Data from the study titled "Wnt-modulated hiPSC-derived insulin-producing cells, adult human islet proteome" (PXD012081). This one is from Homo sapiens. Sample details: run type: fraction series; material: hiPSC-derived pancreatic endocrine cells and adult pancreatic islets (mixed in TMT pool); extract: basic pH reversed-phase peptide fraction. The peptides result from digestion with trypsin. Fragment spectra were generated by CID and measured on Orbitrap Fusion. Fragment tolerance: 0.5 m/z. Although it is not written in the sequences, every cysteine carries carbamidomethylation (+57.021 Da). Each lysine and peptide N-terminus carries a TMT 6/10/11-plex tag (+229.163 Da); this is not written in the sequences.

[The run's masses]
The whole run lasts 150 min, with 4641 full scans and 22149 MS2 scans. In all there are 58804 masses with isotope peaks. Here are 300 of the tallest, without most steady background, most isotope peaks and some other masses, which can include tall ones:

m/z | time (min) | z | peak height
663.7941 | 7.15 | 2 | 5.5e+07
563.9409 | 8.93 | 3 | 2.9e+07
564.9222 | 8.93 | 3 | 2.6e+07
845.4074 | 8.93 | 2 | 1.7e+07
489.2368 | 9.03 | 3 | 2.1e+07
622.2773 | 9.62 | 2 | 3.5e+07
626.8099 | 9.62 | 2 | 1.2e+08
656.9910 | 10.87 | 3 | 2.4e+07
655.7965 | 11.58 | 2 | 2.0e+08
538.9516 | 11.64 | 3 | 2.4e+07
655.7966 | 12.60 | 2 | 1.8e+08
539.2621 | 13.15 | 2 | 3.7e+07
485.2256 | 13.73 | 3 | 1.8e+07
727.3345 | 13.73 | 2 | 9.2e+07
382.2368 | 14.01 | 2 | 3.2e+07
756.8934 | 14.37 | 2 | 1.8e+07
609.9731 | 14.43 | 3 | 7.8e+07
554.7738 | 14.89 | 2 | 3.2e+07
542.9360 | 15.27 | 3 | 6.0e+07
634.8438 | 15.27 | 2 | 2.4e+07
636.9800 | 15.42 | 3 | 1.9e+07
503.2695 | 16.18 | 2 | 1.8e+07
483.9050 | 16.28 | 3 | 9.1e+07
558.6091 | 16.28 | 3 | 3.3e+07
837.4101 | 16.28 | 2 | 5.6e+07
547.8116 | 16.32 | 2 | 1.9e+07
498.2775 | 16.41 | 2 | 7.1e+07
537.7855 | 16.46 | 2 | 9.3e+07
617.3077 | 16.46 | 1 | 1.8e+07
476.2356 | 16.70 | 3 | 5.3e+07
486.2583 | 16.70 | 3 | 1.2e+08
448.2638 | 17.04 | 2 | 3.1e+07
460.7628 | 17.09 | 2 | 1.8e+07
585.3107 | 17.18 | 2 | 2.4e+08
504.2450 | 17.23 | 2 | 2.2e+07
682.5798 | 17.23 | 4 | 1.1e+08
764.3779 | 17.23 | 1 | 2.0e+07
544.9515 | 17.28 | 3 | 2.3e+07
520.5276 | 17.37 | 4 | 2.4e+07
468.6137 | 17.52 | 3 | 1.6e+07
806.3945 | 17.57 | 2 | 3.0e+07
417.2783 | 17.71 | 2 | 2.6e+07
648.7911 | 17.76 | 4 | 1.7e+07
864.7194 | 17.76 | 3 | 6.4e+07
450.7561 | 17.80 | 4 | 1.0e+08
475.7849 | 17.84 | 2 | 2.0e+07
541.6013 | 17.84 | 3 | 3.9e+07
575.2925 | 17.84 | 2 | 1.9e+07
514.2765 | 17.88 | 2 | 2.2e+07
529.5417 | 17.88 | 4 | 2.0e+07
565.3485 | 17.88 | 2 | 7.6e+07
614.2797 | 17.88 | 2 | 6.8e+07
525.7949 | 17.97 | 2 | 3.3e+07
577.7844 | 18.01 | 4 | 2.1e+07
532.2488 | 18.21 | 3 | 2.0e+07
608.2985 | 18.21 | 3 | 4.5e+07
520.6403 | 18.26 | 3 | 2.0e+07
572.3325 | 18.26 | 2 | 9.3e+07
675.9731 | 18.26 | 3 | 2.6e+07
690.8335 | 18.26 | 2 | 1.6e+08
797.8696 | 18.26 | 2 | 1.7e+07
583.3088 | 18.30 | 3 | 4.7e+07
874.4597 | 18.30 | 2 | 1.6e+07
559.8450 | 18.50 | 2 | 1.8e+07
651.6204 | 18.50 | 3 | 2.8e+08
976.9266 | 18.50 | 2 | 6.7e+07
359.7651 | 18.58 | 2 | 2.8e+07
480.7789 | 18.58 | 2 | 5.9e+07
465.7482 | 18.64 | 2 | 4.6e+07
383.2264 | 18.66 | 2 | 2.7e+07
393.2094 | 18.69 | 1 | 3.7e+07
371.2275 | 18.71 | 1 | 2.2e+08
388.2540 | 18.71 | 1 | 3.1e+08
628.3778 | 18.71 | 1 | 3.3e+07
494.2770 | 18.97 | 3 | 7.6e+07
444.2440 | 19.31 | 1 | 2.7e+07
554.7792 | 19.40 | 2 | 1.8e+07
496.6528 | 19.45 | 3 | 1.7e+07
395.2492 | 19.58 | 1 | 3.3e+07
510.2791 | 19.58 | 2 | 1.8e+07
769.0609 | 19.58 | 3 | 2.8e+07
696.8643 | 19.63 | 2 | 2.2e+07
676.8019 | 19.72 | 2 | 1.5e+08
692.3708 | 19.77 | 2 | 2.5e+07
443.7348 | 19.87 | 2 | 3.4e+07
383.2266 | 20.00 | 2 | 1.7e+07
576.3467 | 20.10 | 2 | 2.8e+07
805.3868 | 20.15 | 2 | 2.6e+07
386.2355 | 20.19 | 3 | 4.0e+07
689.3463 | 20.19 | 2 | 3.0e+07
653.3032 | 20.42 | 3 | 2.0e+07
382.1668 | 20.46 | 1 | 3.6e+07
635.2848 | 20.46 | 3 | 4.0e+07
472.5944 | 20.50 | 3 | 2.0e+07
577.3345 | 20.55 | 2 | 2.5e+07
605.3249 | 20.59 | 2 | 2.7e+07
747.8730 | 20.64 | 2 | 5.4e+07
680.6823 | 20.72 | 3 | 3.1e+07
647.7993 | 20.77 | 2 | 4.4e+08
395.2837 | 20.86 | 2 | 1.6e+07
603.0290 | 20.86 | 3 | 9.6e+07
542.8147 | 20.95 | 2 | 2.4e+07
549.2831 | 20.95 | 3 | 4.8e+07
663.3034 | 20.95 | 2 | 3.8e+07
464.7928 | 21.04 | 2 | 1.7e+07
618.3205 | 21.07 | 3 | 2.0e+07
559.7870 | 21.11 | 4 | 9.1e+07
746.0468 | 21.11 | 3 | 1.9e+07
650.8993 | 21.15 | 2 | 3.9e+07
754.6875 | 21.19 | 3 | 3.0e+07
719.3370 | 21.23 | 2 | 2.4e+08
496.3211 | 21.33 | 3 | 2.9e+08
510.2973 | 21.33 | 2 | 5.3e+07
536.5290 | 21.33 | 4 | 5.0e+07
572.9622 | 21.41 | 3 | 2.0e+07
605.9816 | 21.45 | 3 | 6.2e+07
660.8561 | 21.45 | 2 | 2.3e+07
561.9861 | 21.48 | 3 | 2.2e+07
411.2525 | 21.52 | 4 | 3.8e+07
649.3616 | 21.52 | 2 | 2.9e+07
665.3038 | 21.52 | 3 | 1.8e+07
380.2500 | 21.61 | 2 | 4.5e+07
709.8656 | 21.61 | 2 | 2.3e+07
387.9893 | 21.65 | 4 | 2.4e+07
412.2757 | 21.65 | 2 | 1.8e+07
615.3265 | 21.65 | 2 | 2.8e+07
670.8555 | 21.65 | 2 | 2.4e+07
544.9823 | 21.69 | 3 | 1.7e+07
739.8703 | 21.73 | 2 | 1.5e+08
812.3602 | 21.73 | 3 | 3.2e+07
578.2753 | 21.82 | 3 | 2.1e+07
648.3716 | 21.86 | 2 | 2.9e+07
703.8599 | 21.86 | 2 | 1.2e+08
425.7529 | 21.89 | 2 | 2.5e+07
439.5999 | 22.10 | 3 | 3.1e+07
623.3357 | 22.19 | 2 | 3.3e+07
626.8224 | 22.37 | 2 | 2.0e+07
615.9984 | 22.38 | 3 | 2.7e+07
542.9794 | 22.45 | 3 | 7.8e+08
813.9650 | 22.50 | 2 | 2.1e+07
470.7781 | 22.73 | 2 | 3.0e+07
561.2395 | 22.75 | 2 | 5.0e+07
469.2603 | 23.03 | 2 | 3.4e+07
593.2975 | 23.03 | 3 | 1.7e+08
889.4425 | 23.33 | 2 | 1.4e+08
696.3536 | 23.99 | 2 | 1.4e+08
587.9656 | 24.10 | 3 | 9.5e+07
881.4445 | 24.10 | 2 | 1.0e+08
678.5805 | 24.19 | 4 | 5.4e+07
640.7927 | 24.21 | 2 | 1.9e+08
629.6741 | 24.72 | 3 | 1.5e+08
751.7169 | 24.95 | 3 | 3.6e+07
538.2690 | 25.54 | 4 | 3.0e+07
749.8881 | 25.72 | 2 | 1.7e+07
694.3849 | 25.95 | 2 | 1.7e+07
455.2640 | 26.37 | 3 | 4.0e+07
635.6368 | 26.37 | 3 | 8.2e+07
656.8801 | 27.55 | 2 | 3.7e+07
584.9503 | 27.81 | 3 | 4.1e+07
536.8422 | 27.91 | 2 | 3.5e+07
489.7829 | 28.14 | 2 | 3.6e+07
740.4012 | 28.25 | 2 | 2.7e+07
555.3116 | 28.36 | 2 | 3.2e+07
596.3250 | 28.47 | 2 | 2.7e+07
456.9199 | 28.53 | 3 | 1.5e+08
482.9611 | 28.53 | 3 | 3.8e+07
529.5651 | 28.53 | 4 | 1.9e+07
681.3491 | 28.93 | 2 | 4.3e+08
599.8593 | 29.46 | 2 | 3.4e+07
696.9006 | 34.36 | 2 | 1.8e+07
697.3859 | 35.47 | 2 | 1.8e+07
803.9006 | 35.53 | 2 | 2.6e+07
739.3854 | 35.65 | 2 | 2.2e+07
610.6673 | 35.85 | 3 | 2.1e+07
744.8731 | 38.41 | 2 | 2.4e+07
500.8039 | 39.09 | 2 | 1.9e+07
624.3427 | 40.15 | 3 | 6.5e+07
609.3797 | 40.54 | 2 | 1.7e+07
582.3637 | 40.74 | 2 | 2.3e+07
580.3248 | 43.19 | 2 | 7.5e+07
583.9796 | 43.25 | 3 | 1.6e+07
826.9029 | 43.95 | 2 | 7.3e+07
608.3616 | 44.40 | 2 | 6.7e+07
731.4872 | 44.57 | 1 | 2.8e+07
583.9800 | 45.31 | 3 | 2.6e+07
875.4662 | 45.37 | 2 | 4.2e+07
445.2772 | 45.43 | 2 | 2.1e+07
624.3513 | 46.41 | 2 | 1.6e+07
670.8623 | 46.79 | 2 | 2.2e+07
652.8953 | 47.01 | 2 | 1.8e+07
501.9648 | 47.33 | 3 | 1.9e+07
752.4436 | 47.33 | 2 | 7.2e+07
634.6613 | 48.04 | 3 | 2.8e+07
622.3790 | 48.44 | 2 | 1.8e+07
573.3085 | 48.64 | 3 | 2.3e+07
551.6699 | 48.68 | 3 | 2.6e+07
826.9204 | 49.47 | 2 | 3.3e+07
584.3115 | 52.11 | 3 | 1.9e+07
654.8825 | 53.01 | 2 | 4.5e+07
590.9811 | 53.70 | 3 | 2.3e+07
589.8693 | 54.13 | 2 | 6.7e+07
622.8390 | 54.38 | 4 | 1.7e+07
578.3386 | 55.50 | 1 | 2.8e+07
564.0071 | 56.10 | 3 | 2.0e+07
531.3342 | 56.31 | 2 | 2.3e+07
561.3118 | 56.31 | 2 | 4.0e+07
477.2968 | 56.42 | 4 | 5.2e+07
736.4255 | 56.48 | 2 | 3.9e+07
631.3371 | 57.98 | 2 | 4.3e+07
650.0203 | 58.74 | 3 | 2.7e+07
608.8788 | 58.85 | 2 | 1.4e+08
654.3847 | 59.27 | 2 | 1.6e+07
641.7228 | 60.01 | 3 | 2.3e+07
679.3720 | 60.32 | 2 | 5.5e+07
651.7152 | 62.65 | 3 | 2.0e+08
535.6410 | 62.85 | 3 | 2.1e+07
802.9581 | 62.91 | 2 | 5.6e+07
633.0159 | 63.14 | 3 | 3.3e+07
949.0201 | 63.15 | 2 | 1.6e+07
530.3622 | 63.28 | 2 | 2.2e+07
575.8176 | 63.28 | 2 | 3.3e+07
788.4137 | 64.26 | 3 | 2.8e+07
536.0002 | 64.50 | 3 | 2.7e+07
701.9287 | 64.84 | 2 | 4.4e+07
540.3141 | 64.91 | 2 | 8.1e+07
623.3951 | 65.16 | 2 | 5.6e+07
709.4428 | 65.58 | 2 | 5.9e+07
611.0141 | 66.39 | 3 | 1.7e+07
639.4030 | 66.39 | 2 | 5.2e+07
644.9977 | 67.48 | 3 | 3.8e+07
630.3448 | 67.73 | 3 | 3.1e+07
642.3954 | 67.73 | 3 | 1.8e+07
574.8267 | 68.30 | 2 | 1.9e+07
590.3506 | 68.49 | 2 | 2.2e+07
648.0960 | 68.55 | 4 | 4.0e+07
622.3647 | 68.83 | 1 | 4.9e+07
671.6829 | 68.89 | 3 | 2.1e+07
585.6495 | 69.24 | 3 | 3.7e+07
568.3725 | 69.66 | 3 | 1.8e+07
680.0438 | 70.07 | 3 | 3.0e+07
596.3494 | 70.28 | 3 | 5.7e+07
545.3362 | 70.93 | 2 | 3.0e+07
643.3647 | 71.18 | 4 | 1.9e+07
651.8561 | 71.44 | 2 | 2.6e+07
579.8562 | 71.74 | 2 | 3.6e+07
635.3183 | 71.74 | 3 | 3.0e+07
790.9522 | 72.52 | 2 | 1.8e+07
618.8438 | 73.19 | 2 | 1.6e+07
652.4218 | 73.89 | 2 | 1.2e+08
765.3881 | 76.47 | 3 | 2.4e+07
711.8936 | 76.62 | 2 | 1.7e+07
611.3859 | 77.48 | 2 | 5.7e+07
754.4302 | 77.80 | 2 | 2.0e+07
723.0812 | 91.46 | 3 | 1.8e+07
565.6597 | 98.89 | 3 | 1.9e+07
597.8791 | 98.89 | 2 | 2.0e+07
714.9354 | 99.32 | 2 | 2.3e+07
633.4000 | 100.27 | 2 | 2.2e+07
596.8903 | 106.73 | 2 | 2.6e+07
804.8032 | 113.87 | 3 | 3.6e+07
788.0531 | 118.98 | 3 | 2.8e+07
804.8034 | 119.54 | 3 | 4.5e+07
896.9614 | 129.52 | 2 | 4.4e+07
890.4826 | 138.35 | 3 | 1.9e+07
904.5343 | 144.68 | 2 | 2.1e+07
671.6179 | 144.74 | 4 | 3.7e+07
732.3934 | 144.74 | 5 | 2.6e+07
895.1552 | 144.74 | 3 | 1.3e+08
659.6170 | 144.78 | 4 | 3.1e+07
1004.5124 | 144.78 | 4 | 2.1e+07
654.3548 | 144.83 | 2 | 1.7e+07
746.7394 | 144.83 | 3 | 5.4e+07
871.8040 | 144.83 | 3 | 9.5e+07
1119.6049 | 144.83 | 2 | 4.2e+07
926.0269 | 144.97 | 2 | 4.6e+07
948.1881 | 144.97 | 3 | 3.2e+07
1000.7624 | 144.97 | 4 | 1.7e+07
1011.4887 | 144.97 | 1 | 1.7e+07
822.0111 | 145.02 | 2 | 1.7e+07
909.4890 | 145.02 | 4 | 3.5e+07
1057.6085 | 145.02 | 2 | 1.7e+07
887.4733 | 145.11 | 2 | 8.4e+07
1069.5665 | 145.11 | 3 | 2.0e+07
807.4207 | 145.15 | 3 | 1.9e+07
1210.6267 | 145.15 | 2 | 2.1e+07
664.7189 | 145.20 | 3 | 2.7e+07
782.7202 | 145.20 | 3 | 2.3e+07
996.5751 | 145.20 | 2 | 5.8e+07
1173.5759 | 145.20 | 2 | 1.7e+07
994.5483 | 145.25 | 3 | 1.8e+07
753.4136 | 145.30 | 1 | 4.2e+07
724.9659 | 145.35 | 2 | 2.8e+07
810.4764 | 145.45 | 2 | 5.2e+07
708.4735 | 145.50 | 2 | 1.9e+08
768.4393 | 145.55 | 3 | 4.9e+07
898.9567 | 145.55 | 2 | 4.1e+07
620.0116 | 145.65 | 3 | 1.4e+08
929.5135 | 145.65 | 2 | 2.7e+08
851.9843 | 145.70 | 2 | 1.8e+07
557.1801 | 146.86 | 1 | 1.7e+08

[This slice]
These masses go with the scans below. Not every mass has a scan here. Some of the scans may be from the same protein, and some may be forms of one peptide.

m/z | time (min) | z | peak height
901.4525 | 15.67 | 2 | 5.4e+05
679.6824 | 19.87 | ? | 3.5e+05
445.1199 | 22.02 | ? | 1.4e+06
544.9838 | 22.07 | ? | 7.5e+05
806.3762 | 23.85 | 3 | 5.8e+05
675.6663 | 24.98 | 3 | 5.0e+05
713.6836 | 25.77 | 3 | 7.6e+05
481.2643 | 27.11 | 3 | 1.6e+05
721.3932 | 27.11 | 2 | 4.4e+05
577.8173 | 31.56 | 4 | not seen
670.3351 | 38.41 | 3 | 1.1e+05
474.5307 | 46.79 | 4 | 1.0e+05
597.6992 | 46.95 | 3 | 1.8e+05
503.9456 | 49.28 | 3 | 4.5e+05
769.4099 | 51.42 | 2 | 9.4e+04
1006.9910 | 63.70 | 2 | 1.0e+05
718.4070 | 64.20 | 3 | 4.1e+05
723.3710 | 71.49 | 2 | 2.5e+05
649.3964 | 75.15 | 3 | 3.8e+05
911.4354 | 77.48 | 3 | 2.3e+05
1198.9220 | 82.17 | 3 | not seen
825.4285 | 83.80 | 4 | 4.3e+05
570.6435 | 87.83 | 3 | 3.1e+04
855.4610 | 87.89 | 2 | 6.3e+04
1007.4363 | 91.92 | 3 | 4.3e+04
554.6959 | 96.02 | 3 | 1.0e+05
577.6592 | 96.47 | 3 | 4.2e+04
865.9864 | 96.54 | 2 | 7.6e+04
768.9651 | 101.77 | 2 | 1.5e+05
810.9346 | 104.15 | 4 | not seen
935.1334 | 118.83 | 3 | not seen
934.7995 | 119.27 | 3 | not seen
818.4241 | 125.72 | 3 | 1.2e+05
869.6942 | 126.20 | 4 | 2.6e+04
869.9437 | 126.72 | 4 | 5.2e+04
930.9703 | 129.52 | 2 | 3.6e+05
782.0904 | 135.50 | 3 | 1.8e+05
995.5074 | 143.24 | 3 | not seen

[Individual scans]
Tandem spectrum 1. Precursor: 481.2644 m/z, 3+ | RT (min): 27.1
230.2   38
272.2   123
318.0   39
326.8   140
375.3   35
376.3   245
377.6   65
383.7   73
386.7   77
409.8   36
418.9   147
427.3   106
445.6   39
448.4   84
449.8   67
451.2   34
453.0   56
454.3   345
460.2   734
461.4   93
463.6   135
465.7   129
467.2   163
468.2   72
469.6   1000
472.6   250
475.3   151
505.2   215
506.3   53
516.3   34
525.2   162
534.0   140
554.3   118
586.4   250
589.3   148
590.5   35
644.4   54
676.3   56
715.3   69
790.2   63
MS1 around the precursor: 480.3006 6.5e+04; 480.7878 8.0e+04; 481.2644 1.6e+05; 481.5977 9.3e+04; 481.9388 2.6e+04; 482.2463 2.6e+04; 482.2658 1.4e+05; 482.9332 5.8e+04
Peaks accounted for:
  376.3 y1 +K
  505.2 y2 +E
  326.8 y3++ +M[Oxidation]
  383.7 y4++ +N
  427.3 y5++ +S
  589.3 b3 +M[Oxidation]VL
  676.3 b4 +S
  790.2 b5 +N
  469.6 b6++ +M[Oxidation]
  386.7 b5-H2O++
  460.2 b6-H2O++
  506.3 y2 iso1
Best hit: M[Oxidation]VLSNM[Oxidation]EK
ID confidence: 99%

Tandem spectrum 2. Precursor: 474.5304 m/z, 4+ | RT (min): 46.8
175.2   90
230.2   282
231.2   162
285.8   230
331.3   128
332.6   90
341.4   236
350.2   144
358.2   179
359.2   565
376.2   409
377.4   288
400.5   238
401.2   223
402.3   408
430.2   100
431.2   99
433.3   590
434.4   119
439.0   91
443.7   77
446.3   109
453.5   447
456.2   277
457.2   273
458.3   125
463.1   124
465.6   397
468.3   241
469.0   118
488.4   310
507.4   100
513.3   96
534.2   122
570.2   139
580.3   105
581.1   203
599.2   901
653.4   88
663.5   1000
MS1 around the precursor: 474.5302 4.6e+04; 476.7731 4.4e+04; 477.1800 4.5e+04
Peaks accounted for:
  376.2 y1 +K
  433.3 y2 +G
  570.2 y3 +H
  285.8 y3++
  534.2 b5++
  599.2 b6++ +E
  663.5 b7++ +E
  488.4 b8+++ +H
  358.2 y1-H2O
  434.4 y2 iso1
Best hit: FKYGIEEHGK
ID confidence: 90%

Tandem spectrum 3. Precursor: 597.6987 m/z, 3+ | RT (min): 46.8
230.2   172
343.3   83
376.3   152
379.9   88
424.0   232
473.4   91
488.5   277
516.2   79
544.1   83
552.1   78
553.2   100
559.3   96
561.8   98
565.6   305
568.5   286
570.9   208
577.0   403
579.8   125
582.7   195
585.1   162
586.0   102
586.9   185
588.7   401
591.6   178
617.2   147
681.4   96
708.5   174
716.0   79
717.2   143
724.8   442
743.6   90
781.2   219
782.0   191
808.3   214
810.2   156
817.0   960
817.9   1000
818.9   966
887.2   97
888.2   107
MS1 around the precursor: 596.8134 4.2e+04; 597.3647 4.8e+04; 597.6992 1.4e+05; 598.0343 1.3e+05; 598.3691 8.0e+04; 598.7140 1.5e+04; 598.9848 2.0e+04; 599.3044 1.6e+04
Peaks accounted for:
  376.3 y1 +K
  424.0 y3++ +LK
  488.5 y4++ +E
  553.2 y5++ +E
  617.2 y6++ +Q
  681.4 y7++ +E
  724.8 y8++ +S
  343.3 b1 +L
  559.3 b3 +SE
  473.4 b6++ +QEE
  708.5 b8++ +LK
  716.0 y8-H2O++
Best hit: LSEQEELKK
ID confidence: 99%

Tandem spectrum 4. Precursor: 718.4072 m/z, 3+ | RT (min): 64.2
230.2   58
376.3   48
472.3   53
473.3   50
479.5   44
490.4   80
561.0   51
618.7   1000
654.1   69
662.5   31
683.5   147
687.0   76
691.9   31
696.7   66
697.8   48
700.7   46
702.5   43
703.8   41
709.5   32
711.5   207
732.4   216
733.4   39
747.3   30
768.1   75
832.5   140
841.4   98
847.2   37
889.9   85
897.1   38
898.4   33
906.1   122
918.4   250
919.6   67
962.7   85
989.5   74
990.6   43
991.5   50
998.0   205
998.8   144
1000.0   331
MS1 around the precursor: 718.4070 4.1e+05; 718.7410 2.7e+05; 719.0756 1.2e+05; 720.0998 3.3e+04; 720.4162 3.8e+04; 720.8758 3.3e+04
Peaks accounted for:
  376.3 y1 +K
  490.4 y2 +N
  732.4 y4 +LE
  918.4 y6 +AD
  841.4 y10++
  906.1 y11++ +E
  479.5 b4++
  561.0 b5++ +Y
  618.7 b6++ +D
  654.1 b7++ +A
  711.5 b8++ +D
  768.1 b9++ +L
  889.9 b11++ +EN
  832.5 b10++ or y10-H2O++
  733.4 y4 iso1
Best hit: IEQKYDADLENK
ID confidence: 99%

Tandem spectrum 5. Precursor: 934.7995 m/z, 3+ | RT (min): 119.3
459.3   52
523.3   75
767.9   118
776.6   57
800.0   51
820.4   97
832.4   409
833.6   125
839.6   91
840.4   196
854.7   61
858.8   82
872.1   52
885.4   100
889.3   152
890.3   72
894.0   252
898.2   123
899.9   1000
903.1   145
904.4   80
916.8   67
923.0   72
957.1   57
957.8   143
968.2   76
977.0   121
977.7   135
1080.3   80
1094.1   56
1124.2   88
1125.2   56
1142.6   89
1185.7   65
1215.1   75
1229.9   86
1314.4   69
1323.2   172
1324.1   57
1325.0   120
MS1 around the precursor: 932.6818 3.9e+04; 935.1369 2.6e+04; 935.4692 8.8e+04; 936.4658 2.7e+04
Peaks accounted for:
  840.4 y12++
  1229.9 y19++
  820.4 y19+++
  459.3 b2 +DN
  899.9 b12++
  957.8 b13++ +D
  1094.1 b15++ +IC
  904.4 b6-H2O
  889.3 y7 or y13-NH3++
Best hit: DNAFNMSDKTSEDICLQLSR
ID confidence: 90%

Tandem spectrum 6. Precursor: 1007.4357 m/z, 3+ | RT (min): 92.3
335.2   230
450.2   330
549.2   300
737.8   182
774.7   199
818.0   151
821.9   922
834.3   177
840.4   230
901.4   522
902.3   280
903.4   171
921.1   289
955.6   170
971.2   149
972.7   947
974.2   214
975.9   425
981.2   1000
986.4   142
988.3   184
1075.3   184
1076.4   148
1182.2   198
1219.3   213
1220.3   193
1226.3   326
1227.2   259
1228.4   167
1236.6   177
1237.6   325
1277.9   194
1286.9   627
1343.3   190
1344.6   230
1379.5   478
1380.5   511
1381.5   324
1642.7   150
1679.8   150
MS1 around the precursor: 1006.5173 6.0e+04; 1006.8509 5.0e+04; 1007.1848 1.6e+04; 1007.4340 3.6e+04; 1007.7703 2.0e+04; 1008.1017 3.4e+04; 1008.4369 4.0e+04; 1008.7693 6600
Peaks accounted for:
  335.2 y2 +CR
  450.2 y3 +D
  549.2 y4 +V
  834.3 y7 +N[Deamidated]GI
  921.1 y8 +S
  1182.2 y10 +TC
  988.3 b7
  1075.3 b8 +S
  1219.3 b10 +GS
  1379.5 b11 +C
  774.7 b13++ +PA
  840.4 b14++ +M
  1236.6 b21++
  1343.3 b23++ +VD
  901.4 b6 or y15++
  1076.4 b8 iso1
  1220.3 b10 iso1
  1380.5 b11 iso1
Best hit: VPTCTLSSGSCPAMCTCSN[Deamidated]GIVDCR
ID confidence: 60%
Close rivals: anything else (40%)

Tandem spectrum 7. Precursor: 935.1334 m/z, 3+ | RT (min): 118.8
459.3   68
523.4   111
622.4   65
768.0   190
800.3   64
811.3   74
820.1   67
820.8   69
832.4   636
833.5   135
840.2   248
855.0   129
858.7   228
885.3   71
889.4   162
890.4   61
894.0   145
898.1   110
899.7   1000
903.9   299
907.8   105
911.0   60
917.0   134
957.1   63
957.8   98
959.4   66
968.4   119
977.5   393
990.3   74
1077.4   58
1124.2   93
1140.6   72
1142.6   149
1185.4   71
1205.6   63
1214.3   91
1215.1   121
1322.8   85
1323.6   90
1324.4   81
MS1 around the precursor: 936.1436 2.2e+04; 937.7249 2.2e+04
Peaks accounted for:
  523.4 y2 +FK
  622.4 y3 +V
  832.4 y5 +PI
  459.3 b3 +AGT
  907.8 b17++
  768.0 b14-H2O++
  811.3 b15-H2O++
  855.0 b16-H2O++
  977.5 b19-H2O++
  1205.6 b23-H2O++
  833.5 y5 iso1
Best hit: AGTPSGSSADEDTFSSSSAPIVFK
ID confidence: 80%
Close rivals: anything else (20%)

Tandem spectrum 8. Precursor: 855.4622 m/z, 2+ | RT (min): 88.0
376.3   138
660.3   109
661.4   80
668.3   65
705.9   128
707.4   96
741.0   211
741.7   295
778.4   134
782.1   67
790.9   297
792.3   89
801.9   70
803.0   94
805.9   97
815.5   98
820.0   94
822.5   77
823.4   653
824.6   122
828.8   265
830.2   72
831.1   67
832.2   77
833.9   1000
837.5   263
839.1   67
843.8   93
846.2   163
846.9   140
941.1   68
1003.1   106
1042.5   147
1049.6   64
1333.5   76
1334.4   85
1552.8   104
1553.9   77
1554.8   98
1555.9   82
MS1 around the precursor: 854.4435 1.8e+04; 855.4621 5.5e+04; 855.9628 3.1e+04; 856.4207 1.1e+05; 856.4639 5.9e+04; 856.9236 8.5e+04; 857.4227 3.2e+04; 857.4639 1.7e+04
Peaks accounted for:
  376.3 y1 +K
  707.4 y4 +TTE
  778.4 y5 +A
  1042.5 y7 +TY
  1333.5 y10 +GSF
  668.3 b4
  1334.4 b10
  846.2 precursor-H2O++
Best hit: FGSFTYATTEK
ID confidence: 90%

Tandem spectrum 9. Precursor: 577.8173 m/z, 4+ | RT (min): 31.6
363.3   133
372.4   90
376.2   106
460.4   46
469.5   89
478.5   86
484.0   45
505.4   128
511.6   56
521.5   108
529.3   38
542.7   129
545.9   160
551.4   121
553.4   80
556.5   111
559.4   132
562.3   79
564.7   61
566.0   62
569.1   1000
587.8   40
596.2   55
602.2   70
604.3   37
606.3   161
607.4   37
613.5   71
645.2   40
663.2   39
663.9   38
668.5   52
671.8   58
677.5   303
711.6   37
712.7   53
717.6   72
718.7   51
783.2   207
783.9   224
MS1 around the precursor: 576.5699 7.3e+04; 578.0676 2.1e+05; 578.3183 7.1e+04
Peaks accounted for:
  376.2 y1 +K
  505.4 y2 +E
  606.3 y3 +T
  478.5 y6++ +PDH
  556.5 b3 +GIR
  521.5 b8++
  613.5 b10++ +PS
  677.5 b11++ +Q
  372.4 a2 or y4++
  607.4 y3 iso1
Best hit: GIRPAPGYPSQPDHTEK
ID confidence: 99%

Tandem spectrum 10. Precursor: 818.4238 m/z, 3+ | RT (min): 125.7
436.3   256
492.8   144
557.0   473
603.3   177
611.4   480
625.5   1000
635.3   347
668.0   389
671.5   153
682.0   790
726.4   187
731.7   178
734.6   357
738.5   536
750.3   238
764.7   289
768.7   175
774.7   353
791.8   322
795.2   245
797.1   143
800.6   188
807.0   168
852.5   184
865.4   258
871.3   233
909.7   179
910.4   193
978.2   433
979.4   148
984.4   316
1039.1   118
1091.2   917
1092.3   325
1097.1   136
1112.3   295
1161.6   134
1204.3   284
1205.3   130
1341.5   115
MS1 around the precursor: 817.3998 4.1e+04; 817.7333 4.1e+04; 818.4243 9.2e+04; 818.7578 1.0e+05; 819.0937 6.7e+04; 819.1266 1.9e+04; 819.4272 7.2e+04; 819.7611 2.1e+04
Peaks accounted for:
  635.3 y5
  750.3 y6 +D
  865.4 y7 +D
  978.2 y8 +I
  1091.2 y9 +I
  1204.3 y10 +I
  603.3 y10++
  1341.5 y11 +H
  671.5 y11++
  791.8 y13++ +IQ
  871.3 b5
  984.4 b6 +I
  1112.3 b7 +Q
  557.0 b7++
  625.5 b8++ +H
  682.0 b9++ +I
  738.5 b10++ +I
  795.2 b11++ +I
  852.5 b12++ +D
  910.4 b13++ +D
  726.4 y12-H2O++
  436.3 y3 or b5++
  492.8 b6++ or b10+++
  979.4 y8 iso1
  1092.3 y9 iso1
  1205.3 y10 iso1
Best hit: NNFEHIQHIIIDDAQNFR
ID confidence: 99%

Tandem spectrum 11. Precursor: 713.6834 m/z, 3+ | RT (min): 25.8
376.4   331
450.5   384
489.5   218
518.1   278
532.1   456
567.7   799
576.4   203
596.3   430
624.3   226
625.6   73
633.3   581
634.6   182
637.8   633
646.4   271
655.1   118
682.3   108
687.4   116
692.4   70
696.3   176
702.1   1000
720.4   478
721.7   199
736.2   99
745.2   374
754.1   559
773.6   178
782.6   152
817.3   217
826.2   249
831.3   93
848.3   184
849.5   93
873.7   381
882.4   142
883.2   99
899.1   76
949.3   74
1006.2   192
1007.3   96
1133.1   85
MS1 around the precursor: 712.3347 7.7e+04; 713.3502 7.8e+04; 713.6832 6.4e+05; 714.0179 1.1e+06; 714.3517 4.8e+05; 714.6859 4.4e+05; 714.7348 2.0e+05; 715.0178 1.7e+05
Peaks accounted for:
  376.4 y1 +K
  489.5 y2 +L
  576.4 y3 +S
  633.3 y4 +G
  720.4 y5 +S
  848.3 y6 +Q
  949.3 y7 +T
  624.3 b3 +CPH
  899.1 b5 +CD
  450.5 b5++
  532.1 b6++ +Y
  567.7 b7++ +A
  646.4 b9++ +GT
  754.1 b11++ +QS
  782.6 b12++ +G
  826.2 b13++ +S
  882.4 b14++ +L
  773.6 b12-H2O++
  849.5 y6 iso1
Best hit: CPHCDYAGTQSGSLK
ID confidence: 99%

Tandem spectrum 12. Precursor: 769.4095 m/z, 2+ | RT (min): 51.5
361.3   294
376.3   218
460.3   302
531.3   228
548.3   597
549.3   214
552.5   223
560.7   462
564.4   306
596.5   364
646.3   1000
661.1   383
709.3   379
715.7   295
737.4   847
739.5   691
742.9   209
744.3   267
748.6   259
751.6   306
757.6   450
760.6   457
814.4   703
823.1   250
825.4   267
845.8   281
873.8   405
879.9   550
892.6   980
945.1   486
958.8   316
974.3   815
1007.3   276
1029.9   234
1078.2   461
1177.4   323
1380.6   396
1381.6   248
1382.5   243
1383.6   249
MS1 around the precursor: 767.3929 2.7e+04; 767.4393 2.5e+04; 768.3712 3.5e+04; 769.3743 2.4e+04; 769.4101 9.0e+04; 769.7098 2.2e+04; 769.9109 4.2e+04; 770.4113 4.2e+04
Peaks accounted for:
  376.3 y1 +K
  892.6 y5
  1007.3 y6 +D
  1078.2 y7 +A
  1177.4 y8 +V
  361.3 b1 +M
  460.3 b2 +V
  531.3 b3 +A
  646.3 b4 +D
  760.6 precursor-H2O++
Best hit: MVADECLNK
ID confidence: 99%

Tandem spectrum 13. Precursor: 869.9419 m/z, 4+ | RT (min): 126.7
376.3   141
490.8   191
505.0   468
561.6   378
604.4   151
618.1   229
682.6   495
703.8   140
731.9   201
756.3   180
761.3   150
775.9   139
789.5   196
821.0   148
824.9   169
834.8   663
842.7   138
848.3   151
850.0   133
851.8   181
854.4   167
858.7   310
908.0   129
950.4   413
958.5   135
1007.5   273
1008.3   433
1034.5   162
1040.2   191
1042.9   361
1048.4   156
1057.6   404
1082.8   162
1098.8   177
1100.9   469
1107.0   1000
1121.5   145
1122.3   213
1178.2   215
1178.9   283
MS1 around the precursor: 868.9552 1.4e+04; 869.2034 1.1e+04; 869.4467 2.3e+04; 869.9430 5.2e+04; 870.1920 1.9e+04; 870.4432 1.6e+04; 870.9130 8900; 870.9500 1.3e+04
Peaks accounted for:
  376.3 y1 +K
  604.4 y3 +VE
  950.4 y15++
  1057.6 y17++ +VN[Deamidated]
  1122.3 y18++ +E
  1178.9 y19++ +I
  908.0 y22+++ +DHL
  756.3 b6
  1121.5 b9 +DHL
  561.6 b9++
  618.1 b10++ +I
  682.6 b11++ +E
  731.9 b12++ +V
  789.5 b13++ +N[Deamidated]
  958.5 b25+++
  1048.4 y17-H2O++
  505.0 y2 or b8++
  1008.3 b8 or y16++
  1034.5 b27+++ or y26-H2O+++
Best hit: AGVLADDHLIEVN[Deamidated]GENVEDASHEEVVEK
ID confidence: 95%

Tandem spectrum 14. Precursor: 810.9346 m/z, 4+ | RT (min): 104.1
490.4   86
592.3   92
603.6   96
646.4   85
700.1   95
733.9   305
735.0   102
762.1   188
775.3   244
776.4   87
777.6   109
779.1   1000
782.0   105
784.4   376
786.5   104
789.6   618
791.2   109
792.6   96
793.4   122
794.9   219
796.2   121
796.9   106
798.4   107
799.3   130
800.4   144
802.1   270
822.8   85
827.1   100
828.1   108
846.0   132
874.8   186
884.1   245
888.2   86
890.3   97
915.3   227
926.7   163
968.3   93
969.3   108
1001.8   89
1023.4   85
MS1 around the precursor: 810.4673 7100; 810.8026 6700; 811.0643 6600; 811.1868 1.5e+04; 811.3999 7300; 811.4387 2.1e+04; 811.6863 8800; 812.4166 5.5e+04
Peaks accounted for:
  592.3 y4
  890.3 y7 +QGI
  888.2 y15++
  793.4 b5
  733.9 b10++
  874.8 b13++ +PLA
  784.4 b18+++
Best hit: EIHALASASKPLASWTTQQGIQECR
ID confidence: 90%

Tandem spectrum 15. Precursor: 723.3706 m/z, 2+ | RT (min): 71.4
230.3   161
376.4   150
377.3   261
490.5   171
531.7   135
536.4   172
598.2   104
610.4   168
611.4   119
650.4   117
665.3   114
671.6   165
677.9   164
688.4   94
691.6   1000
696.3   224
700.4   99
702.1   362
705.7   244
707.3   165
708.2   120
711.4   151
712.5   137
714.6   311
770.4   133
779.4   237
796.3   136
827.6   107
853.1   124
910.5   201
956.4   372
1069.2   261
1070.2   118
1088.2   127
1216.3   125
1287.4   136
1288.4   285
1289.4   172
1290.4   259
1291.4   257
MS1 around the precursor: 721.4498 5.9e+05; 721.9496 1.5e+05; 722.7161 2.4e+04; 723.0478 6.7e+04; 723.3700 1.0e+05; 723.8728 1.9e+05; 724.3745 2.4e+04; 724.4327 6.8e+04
Peaks accounted for:
  376.4 y1 +K
  536.4 y2 +C
  665.3 y3 +E
  796.3 y4 +M
  956.4 y5 +C
  377.3 b1 +F
  490.5 b2 +I
  650.4 b3 +C
  910.5 b5 +ME
  779.4 y4-NH3
  714.6 precursor-H2O++
Best hit: FICMECK
ID confidence: 99%

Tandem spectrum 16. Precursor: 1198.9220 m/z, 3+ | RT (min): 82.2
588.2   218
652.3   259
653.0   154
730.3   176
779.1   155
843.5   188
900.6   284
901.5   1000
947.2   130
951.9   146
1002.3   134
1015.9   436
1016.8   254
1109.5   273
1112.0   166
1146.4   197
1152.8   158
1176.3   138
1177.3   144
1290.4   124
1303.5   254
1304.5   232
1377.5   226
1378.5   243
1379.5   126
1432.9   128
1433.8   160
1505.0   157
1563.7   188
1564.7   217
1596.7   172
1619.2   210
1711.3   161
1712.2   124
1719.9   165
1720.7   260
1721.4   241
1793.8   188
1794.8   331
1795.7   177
Peaks accounted for:
  588.2 y5
  947.2 y8 +TEE
  1176.3 y10 +TQ
  1290.4 y11 +N
  1377.5 y12 +S
  1563.7 y13 +W
  1793.8 y15 +TE
  1146.4 y20++
  1432.9 y23++ +SKE
  730.3 b4
  1303.5 b7 +SKE
  652.3 b7++
  779.1 b10++ +PGV
  843.5 b11++ +E
  951.9 b13++ +DT
  1015.9 b14++ +E
  1109.5 b15++ +W
  1152.8 b16++ +S
  1304.5 b7 iso1
  1378.5 y12 iso1
  1564.7 y13 iso1
Best hit: EIEESKEPGVEDTEWSNTQTEEAIQTR as its M+1 isotope
ID confidence: 80%
Close rivals: anything else (20%)

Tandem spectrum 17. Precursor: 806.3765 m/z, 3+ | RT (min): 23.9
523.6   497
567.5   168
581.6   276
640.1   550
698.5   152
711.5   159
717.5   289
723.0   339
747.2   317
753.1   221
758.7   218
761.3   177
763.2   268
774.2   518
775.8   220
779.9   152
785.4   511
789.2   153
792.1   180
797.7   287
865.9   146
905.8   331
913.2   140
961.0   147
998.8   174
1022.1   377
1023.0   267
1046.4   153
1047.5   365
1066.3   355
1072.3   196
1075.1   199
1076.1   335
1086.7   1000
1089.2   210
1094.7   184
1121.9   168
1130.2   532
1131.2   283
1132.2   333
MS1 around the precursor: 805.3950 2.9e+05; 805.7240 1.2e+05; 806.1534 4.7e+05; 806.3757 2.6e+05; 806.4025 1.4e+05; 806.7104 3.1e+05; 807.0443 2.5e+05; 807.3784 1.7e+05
Peaks accounted for:
  753.1 y16++
  1066.3 y23++
  785.4 b7
  723.0 b13++
  758.7 b14++ +A
  1022.1 b21++
  1086.7 b22++ +E
  1121.9 b23++ +A
Best hit: GPGASGEQPEPGEAAAGGAAEEAR with a sodium ion in place of a proton (+21.982 Da) (unlocalised)
ID confidence: 40%
Close rivals: anything else (60%)

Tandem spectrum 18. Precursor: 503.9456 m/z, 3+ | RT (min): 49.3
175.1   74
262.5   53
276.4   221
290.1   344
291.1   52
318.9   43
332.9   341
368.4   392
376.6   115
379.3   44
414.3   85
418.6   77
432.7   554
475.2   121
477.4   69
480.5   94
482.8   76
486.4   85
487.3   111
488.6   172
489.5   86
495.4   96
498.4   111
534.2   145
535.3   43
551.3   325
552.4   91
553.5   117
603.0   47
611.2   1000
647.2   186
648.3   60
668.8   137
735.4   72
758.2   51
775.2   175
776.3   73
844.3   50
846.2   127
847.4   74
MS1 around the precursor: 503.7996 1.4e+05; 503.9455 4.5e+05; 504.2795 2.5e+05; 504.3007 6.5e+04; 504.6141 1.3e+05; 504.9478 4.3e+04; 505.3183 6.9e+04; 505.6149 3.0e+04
Peaks accounted for:
  175.1 y1 +R
  290.1 y2 +D
  534.2 y4 +ED
  647.2 y5 +I
  775.2 y6 +Q
  414.3 b2 +IA
  551.3 b3 +H
  276.4 b3++
  332.9 b4++ +L
  735.4 b5 +A
  368.4 b5++
  432.7 b6++ +Q
  488.6 b7++ +I
  553.5 b8++ +E
  611.2 b9++ +D
  668.8 b10++ +D
  379.3 y6-H2O++
  480.5 y8++ or b7-NH3++
  535.3 y4 iso1
  552.4 b3 iso1
  648.3 y5 iso1
  776.3 y6 iso1
Best hit: IAHLAQIEDDR
ID confidence: 99%

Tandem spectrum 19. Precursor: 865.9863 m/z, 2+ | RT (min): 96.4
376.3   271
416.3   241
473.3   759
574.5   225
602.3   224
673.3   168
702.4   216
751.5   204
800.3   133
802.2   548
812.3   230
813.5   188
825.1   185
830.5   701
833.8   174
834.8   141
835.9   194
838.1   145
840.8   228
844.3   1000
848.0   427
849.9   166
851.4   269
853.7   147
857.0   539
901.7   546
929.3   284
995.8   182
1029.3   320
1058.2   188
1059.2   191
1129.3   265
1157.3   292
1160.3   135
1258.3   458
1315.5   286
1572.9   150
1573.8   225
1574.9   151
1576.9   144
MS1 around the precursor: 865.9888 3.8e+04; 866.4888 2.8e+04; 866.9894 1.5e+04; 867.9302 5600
Peaks accounted for:
  376.3 y1 +K
  473.3 y2 +P
  574.5 y3 +T
  702.4 y4 +Q
  830.5 y5 +Q
  1315.5 y9
  416.3 b1 +W
  602.3 b2 +W
  673.3 b3 +A
  802.2 b4 +E
  901.7 b5 +V
  1029.3 b6 +Q
  1258.3 b8 +QT
  857.0 precursor-H2O++
Best hit: WWAEVQQTPK
ID confidence: 99%

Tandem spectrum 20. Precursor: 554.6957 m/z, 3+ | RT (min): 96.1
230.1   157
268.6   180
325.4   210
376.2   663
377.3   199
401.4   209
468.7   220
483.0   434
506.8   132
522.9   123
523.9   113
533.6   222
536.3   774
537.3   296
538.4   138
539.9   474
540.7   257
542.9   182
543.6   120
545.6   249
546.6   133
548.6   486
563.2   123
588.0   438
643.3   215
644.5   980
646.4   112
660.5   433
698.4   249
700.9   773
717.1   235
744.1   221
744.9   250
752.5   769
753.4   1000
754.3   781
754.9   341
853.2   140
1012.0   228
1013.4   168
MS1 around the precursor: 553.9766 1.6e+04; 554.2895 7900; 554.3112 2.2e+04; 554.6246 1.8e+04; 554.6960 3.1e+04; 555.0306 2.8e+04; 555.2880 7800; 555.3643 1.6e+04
Peaks accounted for:
  698.4 y6
  660.5 y9++ +TKY
  483.0 b4++
  588.0 b6++ +PL
  644.5 b7++ +L
  700.9 b8++ +I
  744.9 b9++ +S
Best hit: ITKYPLLISR
ID confidence: 99%

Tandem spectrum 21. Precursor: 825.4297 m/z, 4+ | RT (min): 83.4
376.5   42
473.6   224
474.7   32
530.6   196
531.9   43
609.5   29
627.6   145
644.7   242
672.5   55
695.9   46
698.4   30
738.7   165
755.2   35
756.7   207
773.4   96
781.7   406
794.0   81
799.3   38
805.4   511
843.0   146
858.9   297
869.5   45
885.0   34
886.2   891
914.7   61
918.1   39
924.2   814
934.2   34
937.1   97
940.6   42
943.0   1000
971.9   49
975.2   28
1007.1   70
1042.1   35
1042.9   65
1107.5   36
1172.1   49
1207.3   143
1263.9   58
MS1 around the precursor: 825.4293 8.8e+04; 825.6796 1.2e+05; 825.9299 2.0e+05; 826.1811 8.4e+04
Peaks accounted for:
  376.5 y1 +K
  473.6 y2 +P
  530.6 y3 +G
  644.7 y4 +N
  773.4 y5 +E
  794.0 b10++
  971.9 b13++ +EPE
  1007.1 b14++ +A
  1042.9 b15++ +A
  1107.5 b16++ +E
  738.7 b16+++
  1172.1 b17++ +E
  781.7 b17+++
  1207.3 b18++ +A
  805.4 b18+++
  1263.9 b19++ +L
  843.0 b19+++
  886.2 b20+++ +E
  924.2 b21+++ +N
  943.0 b22+++ +G
  627.6 y4-NH3
  756.7 y5-NH3
  858.9 b11++ or b6
  474.7 y2 iso1
Best hit: THTDSSEKELEPEAAEEALENGPK
ID confidence: 99%

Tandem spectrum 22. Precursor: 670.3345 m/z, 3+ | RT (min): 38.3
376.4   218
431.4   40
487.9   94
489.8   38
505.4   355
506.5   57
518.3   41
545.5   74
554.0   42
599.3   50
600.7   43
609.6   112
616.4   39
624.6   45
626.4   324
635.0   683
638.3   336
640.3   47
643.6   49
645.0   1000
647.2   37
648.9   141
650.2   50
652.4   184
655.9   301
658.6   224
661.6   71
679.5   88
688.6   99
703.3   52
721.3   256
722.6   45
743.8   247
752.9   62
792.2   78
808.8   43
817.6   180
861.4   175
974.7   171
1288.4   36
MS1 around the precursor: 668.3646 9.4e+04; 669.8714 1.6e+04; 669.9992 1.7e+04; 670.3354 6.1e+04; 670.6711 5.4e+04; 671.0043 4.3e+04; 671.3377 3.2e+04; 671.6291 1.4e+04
Peaks accounted for:
  376.4 y1 +K
  505.4 y2 +E
  721.3 y4 +SE
  518.3 y7++ +DQA
  861.4 b6
  974.7 b7 +I
  487.9 b7++
  545.5 b8++ +D
  609.6 b9++ +Q
  645.0 b10++ +A
  688.6 b11++ +S
  752.9 b12++ +E
  817.6 b13++ +E
  616.4 y3-H2O
  703.3 y4-H2O
  679.5 b11-H2O++
  743.8 b12-H2O++
  506.5 y2 iso1
Best hit: AMENGEIDQASEEK
ID confidence: 90%

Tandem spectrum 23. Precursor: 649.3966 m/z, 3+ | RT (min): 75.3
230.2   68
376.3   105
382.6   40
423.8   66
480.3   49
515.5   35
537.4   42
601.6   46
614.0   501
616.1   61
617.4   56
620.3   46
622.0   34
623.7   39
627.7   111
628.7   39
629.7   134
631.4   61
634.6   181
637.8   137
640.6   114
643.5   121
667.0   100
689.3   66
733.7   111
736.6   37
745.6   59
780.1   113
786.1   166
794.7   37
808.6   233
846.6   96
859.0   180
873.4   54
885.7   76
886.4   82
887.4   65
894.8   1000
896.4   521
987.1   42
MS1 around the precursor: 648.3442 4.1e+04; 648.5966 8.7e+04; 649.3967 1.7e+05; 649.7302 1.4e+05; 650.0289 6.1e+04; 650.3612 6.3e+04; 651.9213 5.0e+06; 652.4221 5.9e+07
Peaks accounted for:
  376.3 y1 +K
  733.7 y2 +K
  846.6 y3 +L
  537.4 y5++ +NI
  601.6 y6++ +Q
  667.0 y7++ +M
  780.1 y9++ +PE
  808.6 y10++ +G
  745.6 b5
  873.4 b6 +Q
  786.1 b10++
  643.5 precursor-H2O+++
Best hit: TGPEMQNILKK
ID confidence: 99%

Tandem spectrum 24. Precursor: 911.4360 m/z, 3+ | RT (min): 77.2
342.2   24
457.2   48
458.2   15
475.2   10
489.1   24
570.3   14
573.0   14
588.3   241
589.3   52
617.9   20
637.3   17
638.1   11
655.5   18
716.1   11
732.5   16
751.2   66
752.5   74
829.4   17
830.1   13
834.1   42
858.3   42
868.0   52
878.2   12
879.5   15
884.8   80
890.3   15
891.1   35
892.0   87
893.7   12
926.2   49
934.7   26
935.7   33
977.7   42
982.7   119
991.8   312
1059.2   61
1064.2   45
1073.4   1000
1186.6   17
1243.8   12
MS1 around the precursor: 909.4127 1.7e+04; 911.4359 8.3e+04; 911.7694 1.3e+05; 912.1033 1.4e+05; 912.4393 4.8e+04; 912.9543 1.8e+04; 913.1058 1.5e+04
Peaks accounted for:
  588.3 y5
  751.2 y6 +Y
  457.2 b2 +QV
  752.5 b11++
  834.1 b12++ +Y
  991.8 b15++ +DSL
  982.7 b15-H2O++
  1073.4 b7 or b16++
  458.2 b2 iso1
  589.3 y5 iso1
Best hit: QVRPEHPAETEYDSLYPEDDL
ID confidence: 99%

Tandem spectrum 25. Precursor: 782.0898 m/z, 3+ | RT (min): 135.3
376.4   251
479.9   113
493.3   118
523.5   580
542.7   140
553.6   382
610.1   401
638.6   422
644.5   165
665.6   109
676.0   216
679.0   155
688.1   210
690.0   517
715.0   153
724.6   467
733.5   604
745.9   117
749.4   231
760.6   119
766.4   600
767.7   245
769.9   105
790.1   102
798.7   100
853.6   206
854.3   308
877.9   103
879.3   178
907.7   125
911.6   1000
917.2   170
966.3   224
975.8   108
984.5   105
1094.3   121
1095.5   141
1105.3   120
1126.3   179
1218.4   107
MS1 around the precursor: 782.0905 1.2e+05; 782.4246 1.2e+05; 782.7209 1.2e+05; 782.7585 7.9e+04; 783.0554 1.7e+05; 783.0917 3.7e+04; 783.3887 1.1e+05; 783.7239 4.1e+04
Peaks accounted for:
  376.4 y1 +K
  523.5 y2 +F
  638.6 y3 +D
  766.4 y4 +Q
  879.3 y5 +I
  966.3 y6 +S
  1126.3 y7 +C
  479.9 b6++
  553.6 b7++ +F
  610.1 b8++ +I
  690.0 b9++ +C
  733.5 b10++ +S
  790.1 b11++ +I
  854.3 b12++ +Q
  911.6 b13++ +D
  749.4 y4-NH3
  724.6 b10-H2O++
Best hit: RPNTPYFICSIQDFK
ID confidence: 99%

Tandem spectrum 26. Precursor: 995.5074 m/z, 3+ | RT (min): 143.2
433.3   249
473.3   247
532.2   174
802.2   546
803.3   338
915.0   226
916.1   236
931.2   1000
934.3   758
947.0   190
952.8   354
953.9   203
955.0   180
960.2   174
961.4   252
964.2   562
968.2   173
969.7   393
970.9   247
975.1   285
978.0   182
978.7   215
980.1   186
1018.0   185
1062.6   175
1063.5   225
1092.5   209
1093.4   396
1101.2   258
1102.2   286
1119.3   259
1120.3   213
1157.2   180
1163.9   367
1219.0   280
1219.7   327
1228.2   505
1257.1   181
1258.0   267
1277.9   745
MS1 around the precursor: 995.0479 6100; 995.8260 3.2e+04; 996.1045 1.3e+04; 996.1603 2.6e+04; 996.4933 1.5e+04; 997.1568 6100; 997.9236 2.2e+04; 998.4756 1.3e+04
Peaks accounted for: no ion series assigned
Best hit: not identified

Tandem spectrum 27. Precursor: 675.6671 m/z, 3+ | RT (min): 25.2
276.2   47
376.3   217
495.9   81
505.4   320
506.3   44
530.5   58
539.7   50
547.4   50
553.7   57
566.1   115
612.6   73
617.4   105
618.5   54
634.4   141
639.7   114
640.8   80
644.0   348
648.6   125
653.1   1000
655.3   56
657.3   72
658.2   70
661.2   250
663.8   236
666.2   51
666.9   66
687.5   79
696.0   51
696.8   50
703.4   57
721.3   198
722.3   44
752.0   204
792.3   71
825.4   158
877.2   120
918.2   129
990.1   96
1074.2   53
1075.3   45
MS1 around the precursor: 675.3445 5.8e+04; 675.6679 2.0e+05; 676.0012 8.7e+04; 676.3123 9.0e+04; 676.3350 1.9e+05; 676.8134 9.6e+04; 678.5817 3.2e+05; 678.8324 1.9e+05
Against scan 22, the neutral mass is about 16.00 Da heavier. Shared peaks include that scan's y1, y2 and y4. Moved by the same mass, divided by the ion's charge: that scan's b6 to 877.2, b7++ to 495.9, b10++ to 653.1, b13++ to 825.4.
Peaks accounted for:
  376.3 y1 +K
  505.4 y2 +E
  634.4 y3 +E
  721.3 y4 +S
  792.3 y5 +A
  639.7 y9++
  877.2 b6
  495.9 b7++ +I
  653.1 b10++ +DQA
  825.4 b13++ +SEE
  703.4 y4-H2O
  644.0 b10-H2O++
  752.0 b12-H2O++
  566.1 y8-H2O++ or y8-NH3++
  617.4 b9++ or y3-NH3
  506.3 y2 iso1
  722.3 y4 iso1
Best hit: AM[Oxidation]ENGEIDQASEEK
ID confidence: 99%

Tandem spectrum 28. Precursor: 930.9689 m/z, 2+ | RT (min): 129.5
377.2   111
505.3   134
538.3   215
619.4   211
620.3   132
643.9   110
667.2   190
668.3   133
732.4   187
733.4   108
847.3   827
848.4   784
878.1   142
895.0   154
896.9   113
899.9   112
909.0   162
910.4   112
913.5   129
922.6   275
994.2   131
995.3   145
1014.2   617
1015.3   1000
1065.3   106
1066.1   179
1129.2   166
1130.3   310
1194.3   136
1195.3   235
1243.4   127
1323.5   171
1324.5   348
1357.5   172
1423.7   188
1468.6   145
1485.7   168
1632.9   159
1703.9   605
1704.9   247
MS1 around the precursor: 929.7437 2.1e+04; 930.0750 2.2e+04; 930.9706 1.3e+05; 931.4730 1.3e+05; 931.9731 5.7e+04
Peaks accounted for:
  538.3 y4
  667.2 y5 +E
  1014.2 y8 +FAE
  1129.2 y9 +D
  377.2 b1 +F
  505.3 b2 +Q
  619.4 b3 +N
  732.4 b4 +I
  847.3 b5 +D
  994.2 b6 +F
  1065.3 b7 +A
  1194.3 b8 +E
  1323.5 b9 +E
  733.4 b4 iso1
Best hit: FQNIDFAEEVYTR
ID confidence: 99%

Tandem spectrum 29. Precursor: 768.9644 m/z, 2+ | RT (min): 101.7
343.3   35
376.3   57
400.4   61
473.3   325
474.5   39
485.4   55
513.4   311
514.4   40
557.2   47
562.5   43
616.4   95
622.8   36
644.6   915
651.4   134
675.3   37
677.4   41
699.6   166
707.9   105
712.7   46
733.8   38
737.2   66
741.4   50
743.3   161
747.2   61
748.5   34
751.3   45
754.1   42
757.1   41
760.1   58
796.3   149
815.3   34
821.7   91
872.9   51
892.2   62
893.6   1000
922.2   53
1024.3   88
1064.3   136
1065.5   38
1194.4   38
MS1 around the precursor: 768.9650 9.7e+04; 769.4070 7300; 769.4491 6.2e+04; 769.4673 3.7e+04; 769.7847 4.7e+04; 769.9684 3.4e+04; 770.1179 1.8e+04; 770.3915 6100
Peaks accounted for:
  376.3 y1 +K
  473.3 y2 +P
  699.6 y4 +PE
  796.3 y5 +P
  893.6 y6 +P
  343.3 b1 +L
  400.4 b2 +G
  513.4 b3 +L
  644.6 b4 +M
  741.4 b5 +P
  1064.3 b8 +PPE
  485.4 a3
  616.4 a4
  760.1 precursor-H2O++
  474.5 y2 iso1
  514.4 b3 iso1
  1065.5 b8 iso1
Best hit: LGLMPPPEPK
ID confidence: 99%

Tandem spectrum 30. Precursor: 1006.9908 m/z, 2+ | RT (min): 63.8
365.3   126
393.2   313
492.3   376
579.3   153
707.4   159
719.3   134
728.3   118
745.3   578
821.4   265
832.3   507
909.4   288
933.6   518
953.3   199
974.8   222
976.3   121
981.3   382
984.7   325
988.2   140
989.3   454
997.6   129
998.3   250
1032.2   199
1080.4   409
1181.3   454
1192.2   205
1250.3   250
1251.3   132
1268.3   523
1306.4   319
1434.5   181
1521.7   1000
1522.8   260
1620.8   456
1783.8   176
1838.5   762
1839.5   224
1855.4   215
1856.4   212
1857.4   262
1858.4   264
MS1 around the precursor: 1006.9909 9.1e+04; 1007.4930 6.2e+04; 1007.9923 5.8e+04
Peaks accounted for:
  745.3 y6
  832.3 y7 +S
  933.6 y8 +T
  1032.2 y9 +V
  1192.2 y10 +C
  1306.4 y11 +N
  1434.5 y12 +Q
  1521.7 y13 +S
  1620.8 y14 +V
  393.2 b1 +Y
  492.3 b2 +V
  579.3 b3 +S
  707.4 b4 +Q
  821.4 b5 +N
  981.3 b6 +C
  1080.4 b7 +V
  1181.3 b8 +T
  1268.3 b9 +S
  728.3 y6-NH3
  1250.3 b9-H2O
  365.3 a1
  953.3 a6
  997.6 precursor-H2O++
  1251.3 b9-H2O iso1
  1522.8 y13 iso1
Best hit: YVSQNCVTSPMNIDR
ID confidence: 99%

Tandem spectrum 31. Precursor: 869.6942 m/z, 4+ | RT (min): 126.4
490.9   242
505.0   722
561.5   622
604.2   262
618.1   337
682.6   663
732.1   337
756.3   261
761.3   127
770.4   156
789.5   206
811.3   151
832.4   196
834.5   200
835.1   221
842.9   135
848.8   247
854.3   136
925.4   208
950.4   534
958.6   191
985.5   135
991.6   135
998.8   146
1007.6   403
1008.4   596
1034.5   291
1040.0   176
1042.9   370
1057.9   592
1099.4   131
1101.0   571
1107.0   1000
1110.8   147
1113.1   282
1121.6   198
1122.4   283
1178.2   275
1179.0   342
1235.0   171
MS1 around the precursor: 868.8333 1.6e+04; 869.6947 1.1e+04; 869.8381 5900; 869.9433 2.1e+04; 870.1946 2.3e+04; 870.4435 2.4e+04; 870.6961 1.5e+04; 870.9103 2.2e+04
Against scan 13, this peptide measures about 0.99 Da lighter. The peaks in common include that scan's b6, b9++, b10++, b11++, b12++, y3 and y15++.
Peaks accounted for:
  505.0 y2 +EK
  604.2 y3 +V
  832.4 y5 +EV
  950.4 y15++
  1007.6 y16++ +N
  1178.2 y19++ +IEV
  1235.0 y20++ +L
  756.3 b6
  1008.4 b8 +DH
  561.5 b9++ +L
  618.1 b10++ +I
  682.6 b11++ +E
  732.1 b12++ +V
  1110.8 b19++
  1121.6 b9 or y18++
Best hit: AGVLADDHLIEVNGENVEDASHEEVVEK
ID confidence: 99%

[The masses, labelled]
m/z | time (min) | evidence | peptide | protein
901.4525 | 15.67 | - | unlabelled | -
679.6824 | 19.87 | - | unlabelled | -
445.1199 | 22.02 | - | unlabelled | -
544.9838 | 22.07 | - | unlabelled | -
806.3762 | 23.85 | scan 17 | GPGASGEQPEPGEAAAGGAAEEAR plus a sodium ion in place of a proton (+21.982 Da), site not determined (only a guess) | ACBD3, if the peptide is right
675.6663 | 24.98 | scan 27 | AM[Oxidation]ENGEIDQASEEK | OSBPL1A
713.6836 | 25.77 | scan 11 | CPHCDYAGTQSGSLK | ZNF219
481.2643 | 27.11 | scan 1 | M[Oxidation]VLSNM[Oxidation]EK | IMPA1
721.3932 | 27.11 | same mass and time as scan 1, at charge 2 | M[Oxidation]VLSNM[Oxidation]EK | IMPA1
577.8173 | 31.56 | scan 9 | GIRPAPGYPSQPDHTEK | MTR
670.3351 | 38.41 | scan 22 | AMENGEIDQASEEK | OSBPL1A
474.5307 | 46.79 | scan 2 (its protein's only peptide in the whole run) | FKYGIEEHGK | GJA1 (rests on one peptide)
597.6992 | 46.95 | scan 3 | LSEQEELKK | SMCHD1
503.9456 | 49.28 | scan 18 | IAHLAQIEDDR | SMCHD1
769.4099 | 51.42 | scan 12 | MVADECLNK | HTT
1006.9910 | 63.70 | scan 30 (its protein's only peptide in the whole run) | YVSQNCVTSPMNIDR | EHMT1 (rests on one peptide)
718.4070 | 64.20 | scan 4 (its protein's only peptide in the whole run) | IEQKYDADLENK | TAGLN3 (rests on one peptide)
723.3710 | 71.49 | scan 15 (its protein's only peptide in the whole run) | FICMECK | NSD3 (rests on one peptide)
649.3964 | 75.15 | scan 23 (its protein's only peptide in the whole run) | TGPEMQNILKK | MINPP1 (rests on one peptide)
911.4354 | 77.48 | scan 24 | QVRPEHPAETEYDSLYPEDDL | FGG
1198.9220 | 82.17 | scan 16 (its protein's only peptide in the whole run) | EIEESKEPGVEDTEWSNTQTEEAIQTR as its M+1 isotope (uncertain) | VRK1, if the peptide is right (rests on one peptide)
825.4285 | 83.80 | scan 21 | THTDSSEKELEPEAAEEALENGPK | ACBD3
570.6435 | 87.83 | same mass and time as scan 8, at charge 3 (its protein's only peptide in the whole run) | FGSFTYATTEK | ANAPC4 (rests on one peptide)
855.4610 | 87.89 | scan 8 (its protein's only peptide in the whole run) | FGSFTYATTEK | ANAPC4 (rests on one peptide)
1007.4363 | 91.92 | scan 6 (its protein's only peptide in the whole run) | VPTCTLSSGSCPAMCTCSN[Deamidated]GIVDCR (uncertain) | SLIT1, if the peptide is right (rests on one peptide)
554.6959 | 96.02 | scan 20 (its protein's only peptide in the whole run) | ITKYPLLISR | ARHGEF2 (rests on one peptide)
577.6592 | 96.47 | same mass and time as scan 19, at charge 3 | WWAEVQQTPK | HTT
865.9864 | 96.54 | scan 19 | WWAEVQQTPK | HTT
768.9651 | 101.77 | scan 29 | LGLMPPPEPK | PRPF3
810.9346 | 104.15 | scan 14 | EIHALASASKPLASWTTQQGIQECR | ACOX3
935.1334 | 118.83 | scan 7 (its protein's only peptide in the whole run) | AGTPSGSSADEDTFSSSSAPIVFK (uncertain) | SOCS6, if the peptide is right (rests on one peptide)
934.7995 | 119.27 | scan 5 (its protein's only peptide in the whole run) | DNAFNMSDKTSEDICLQLSR | MOSPD2 (rests on one peptide)
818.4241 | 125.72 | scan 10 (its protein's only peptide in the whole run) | NNFEHIQHIIIDDAQNFR | SLFN5 (rests on one peptide)
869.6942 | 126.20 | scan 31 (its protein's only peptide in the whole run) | AGVLADDHLIEVNGENVEDASHEEVVEK | PDZK1 (or a close relative) (rests on one peptide)
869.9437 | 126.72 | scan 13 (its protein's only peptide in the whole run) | AGVLADDHLIEVN[Deamidated]GENVEDASHEEVVEK | PDZK1 (or a close relative) (rests on one peptide)
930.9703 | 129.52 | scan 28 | FQNIDFAEEVYTR | GDA
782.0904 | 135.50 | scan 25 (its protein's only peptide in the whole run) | RPNTPYFICSIQDFK | RERE (rests on one peptide)
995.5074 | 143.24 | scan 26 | unlabelled | -

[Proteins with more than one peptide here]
- Scans 3 and 18: 2 peptides of Structural maintenance of chromosomes flexible hinge domain-containing protein 1 (SMCHD1, A6NHR9). These scans cover residues 1696-1704 and 1726-1736 of its 2005 residues.
- Scans 12 and 19: 2 peptides of Huntingtin (HTT, P42858). These scans cover residues 145-153 and 1850-1859 of its 3142 residues.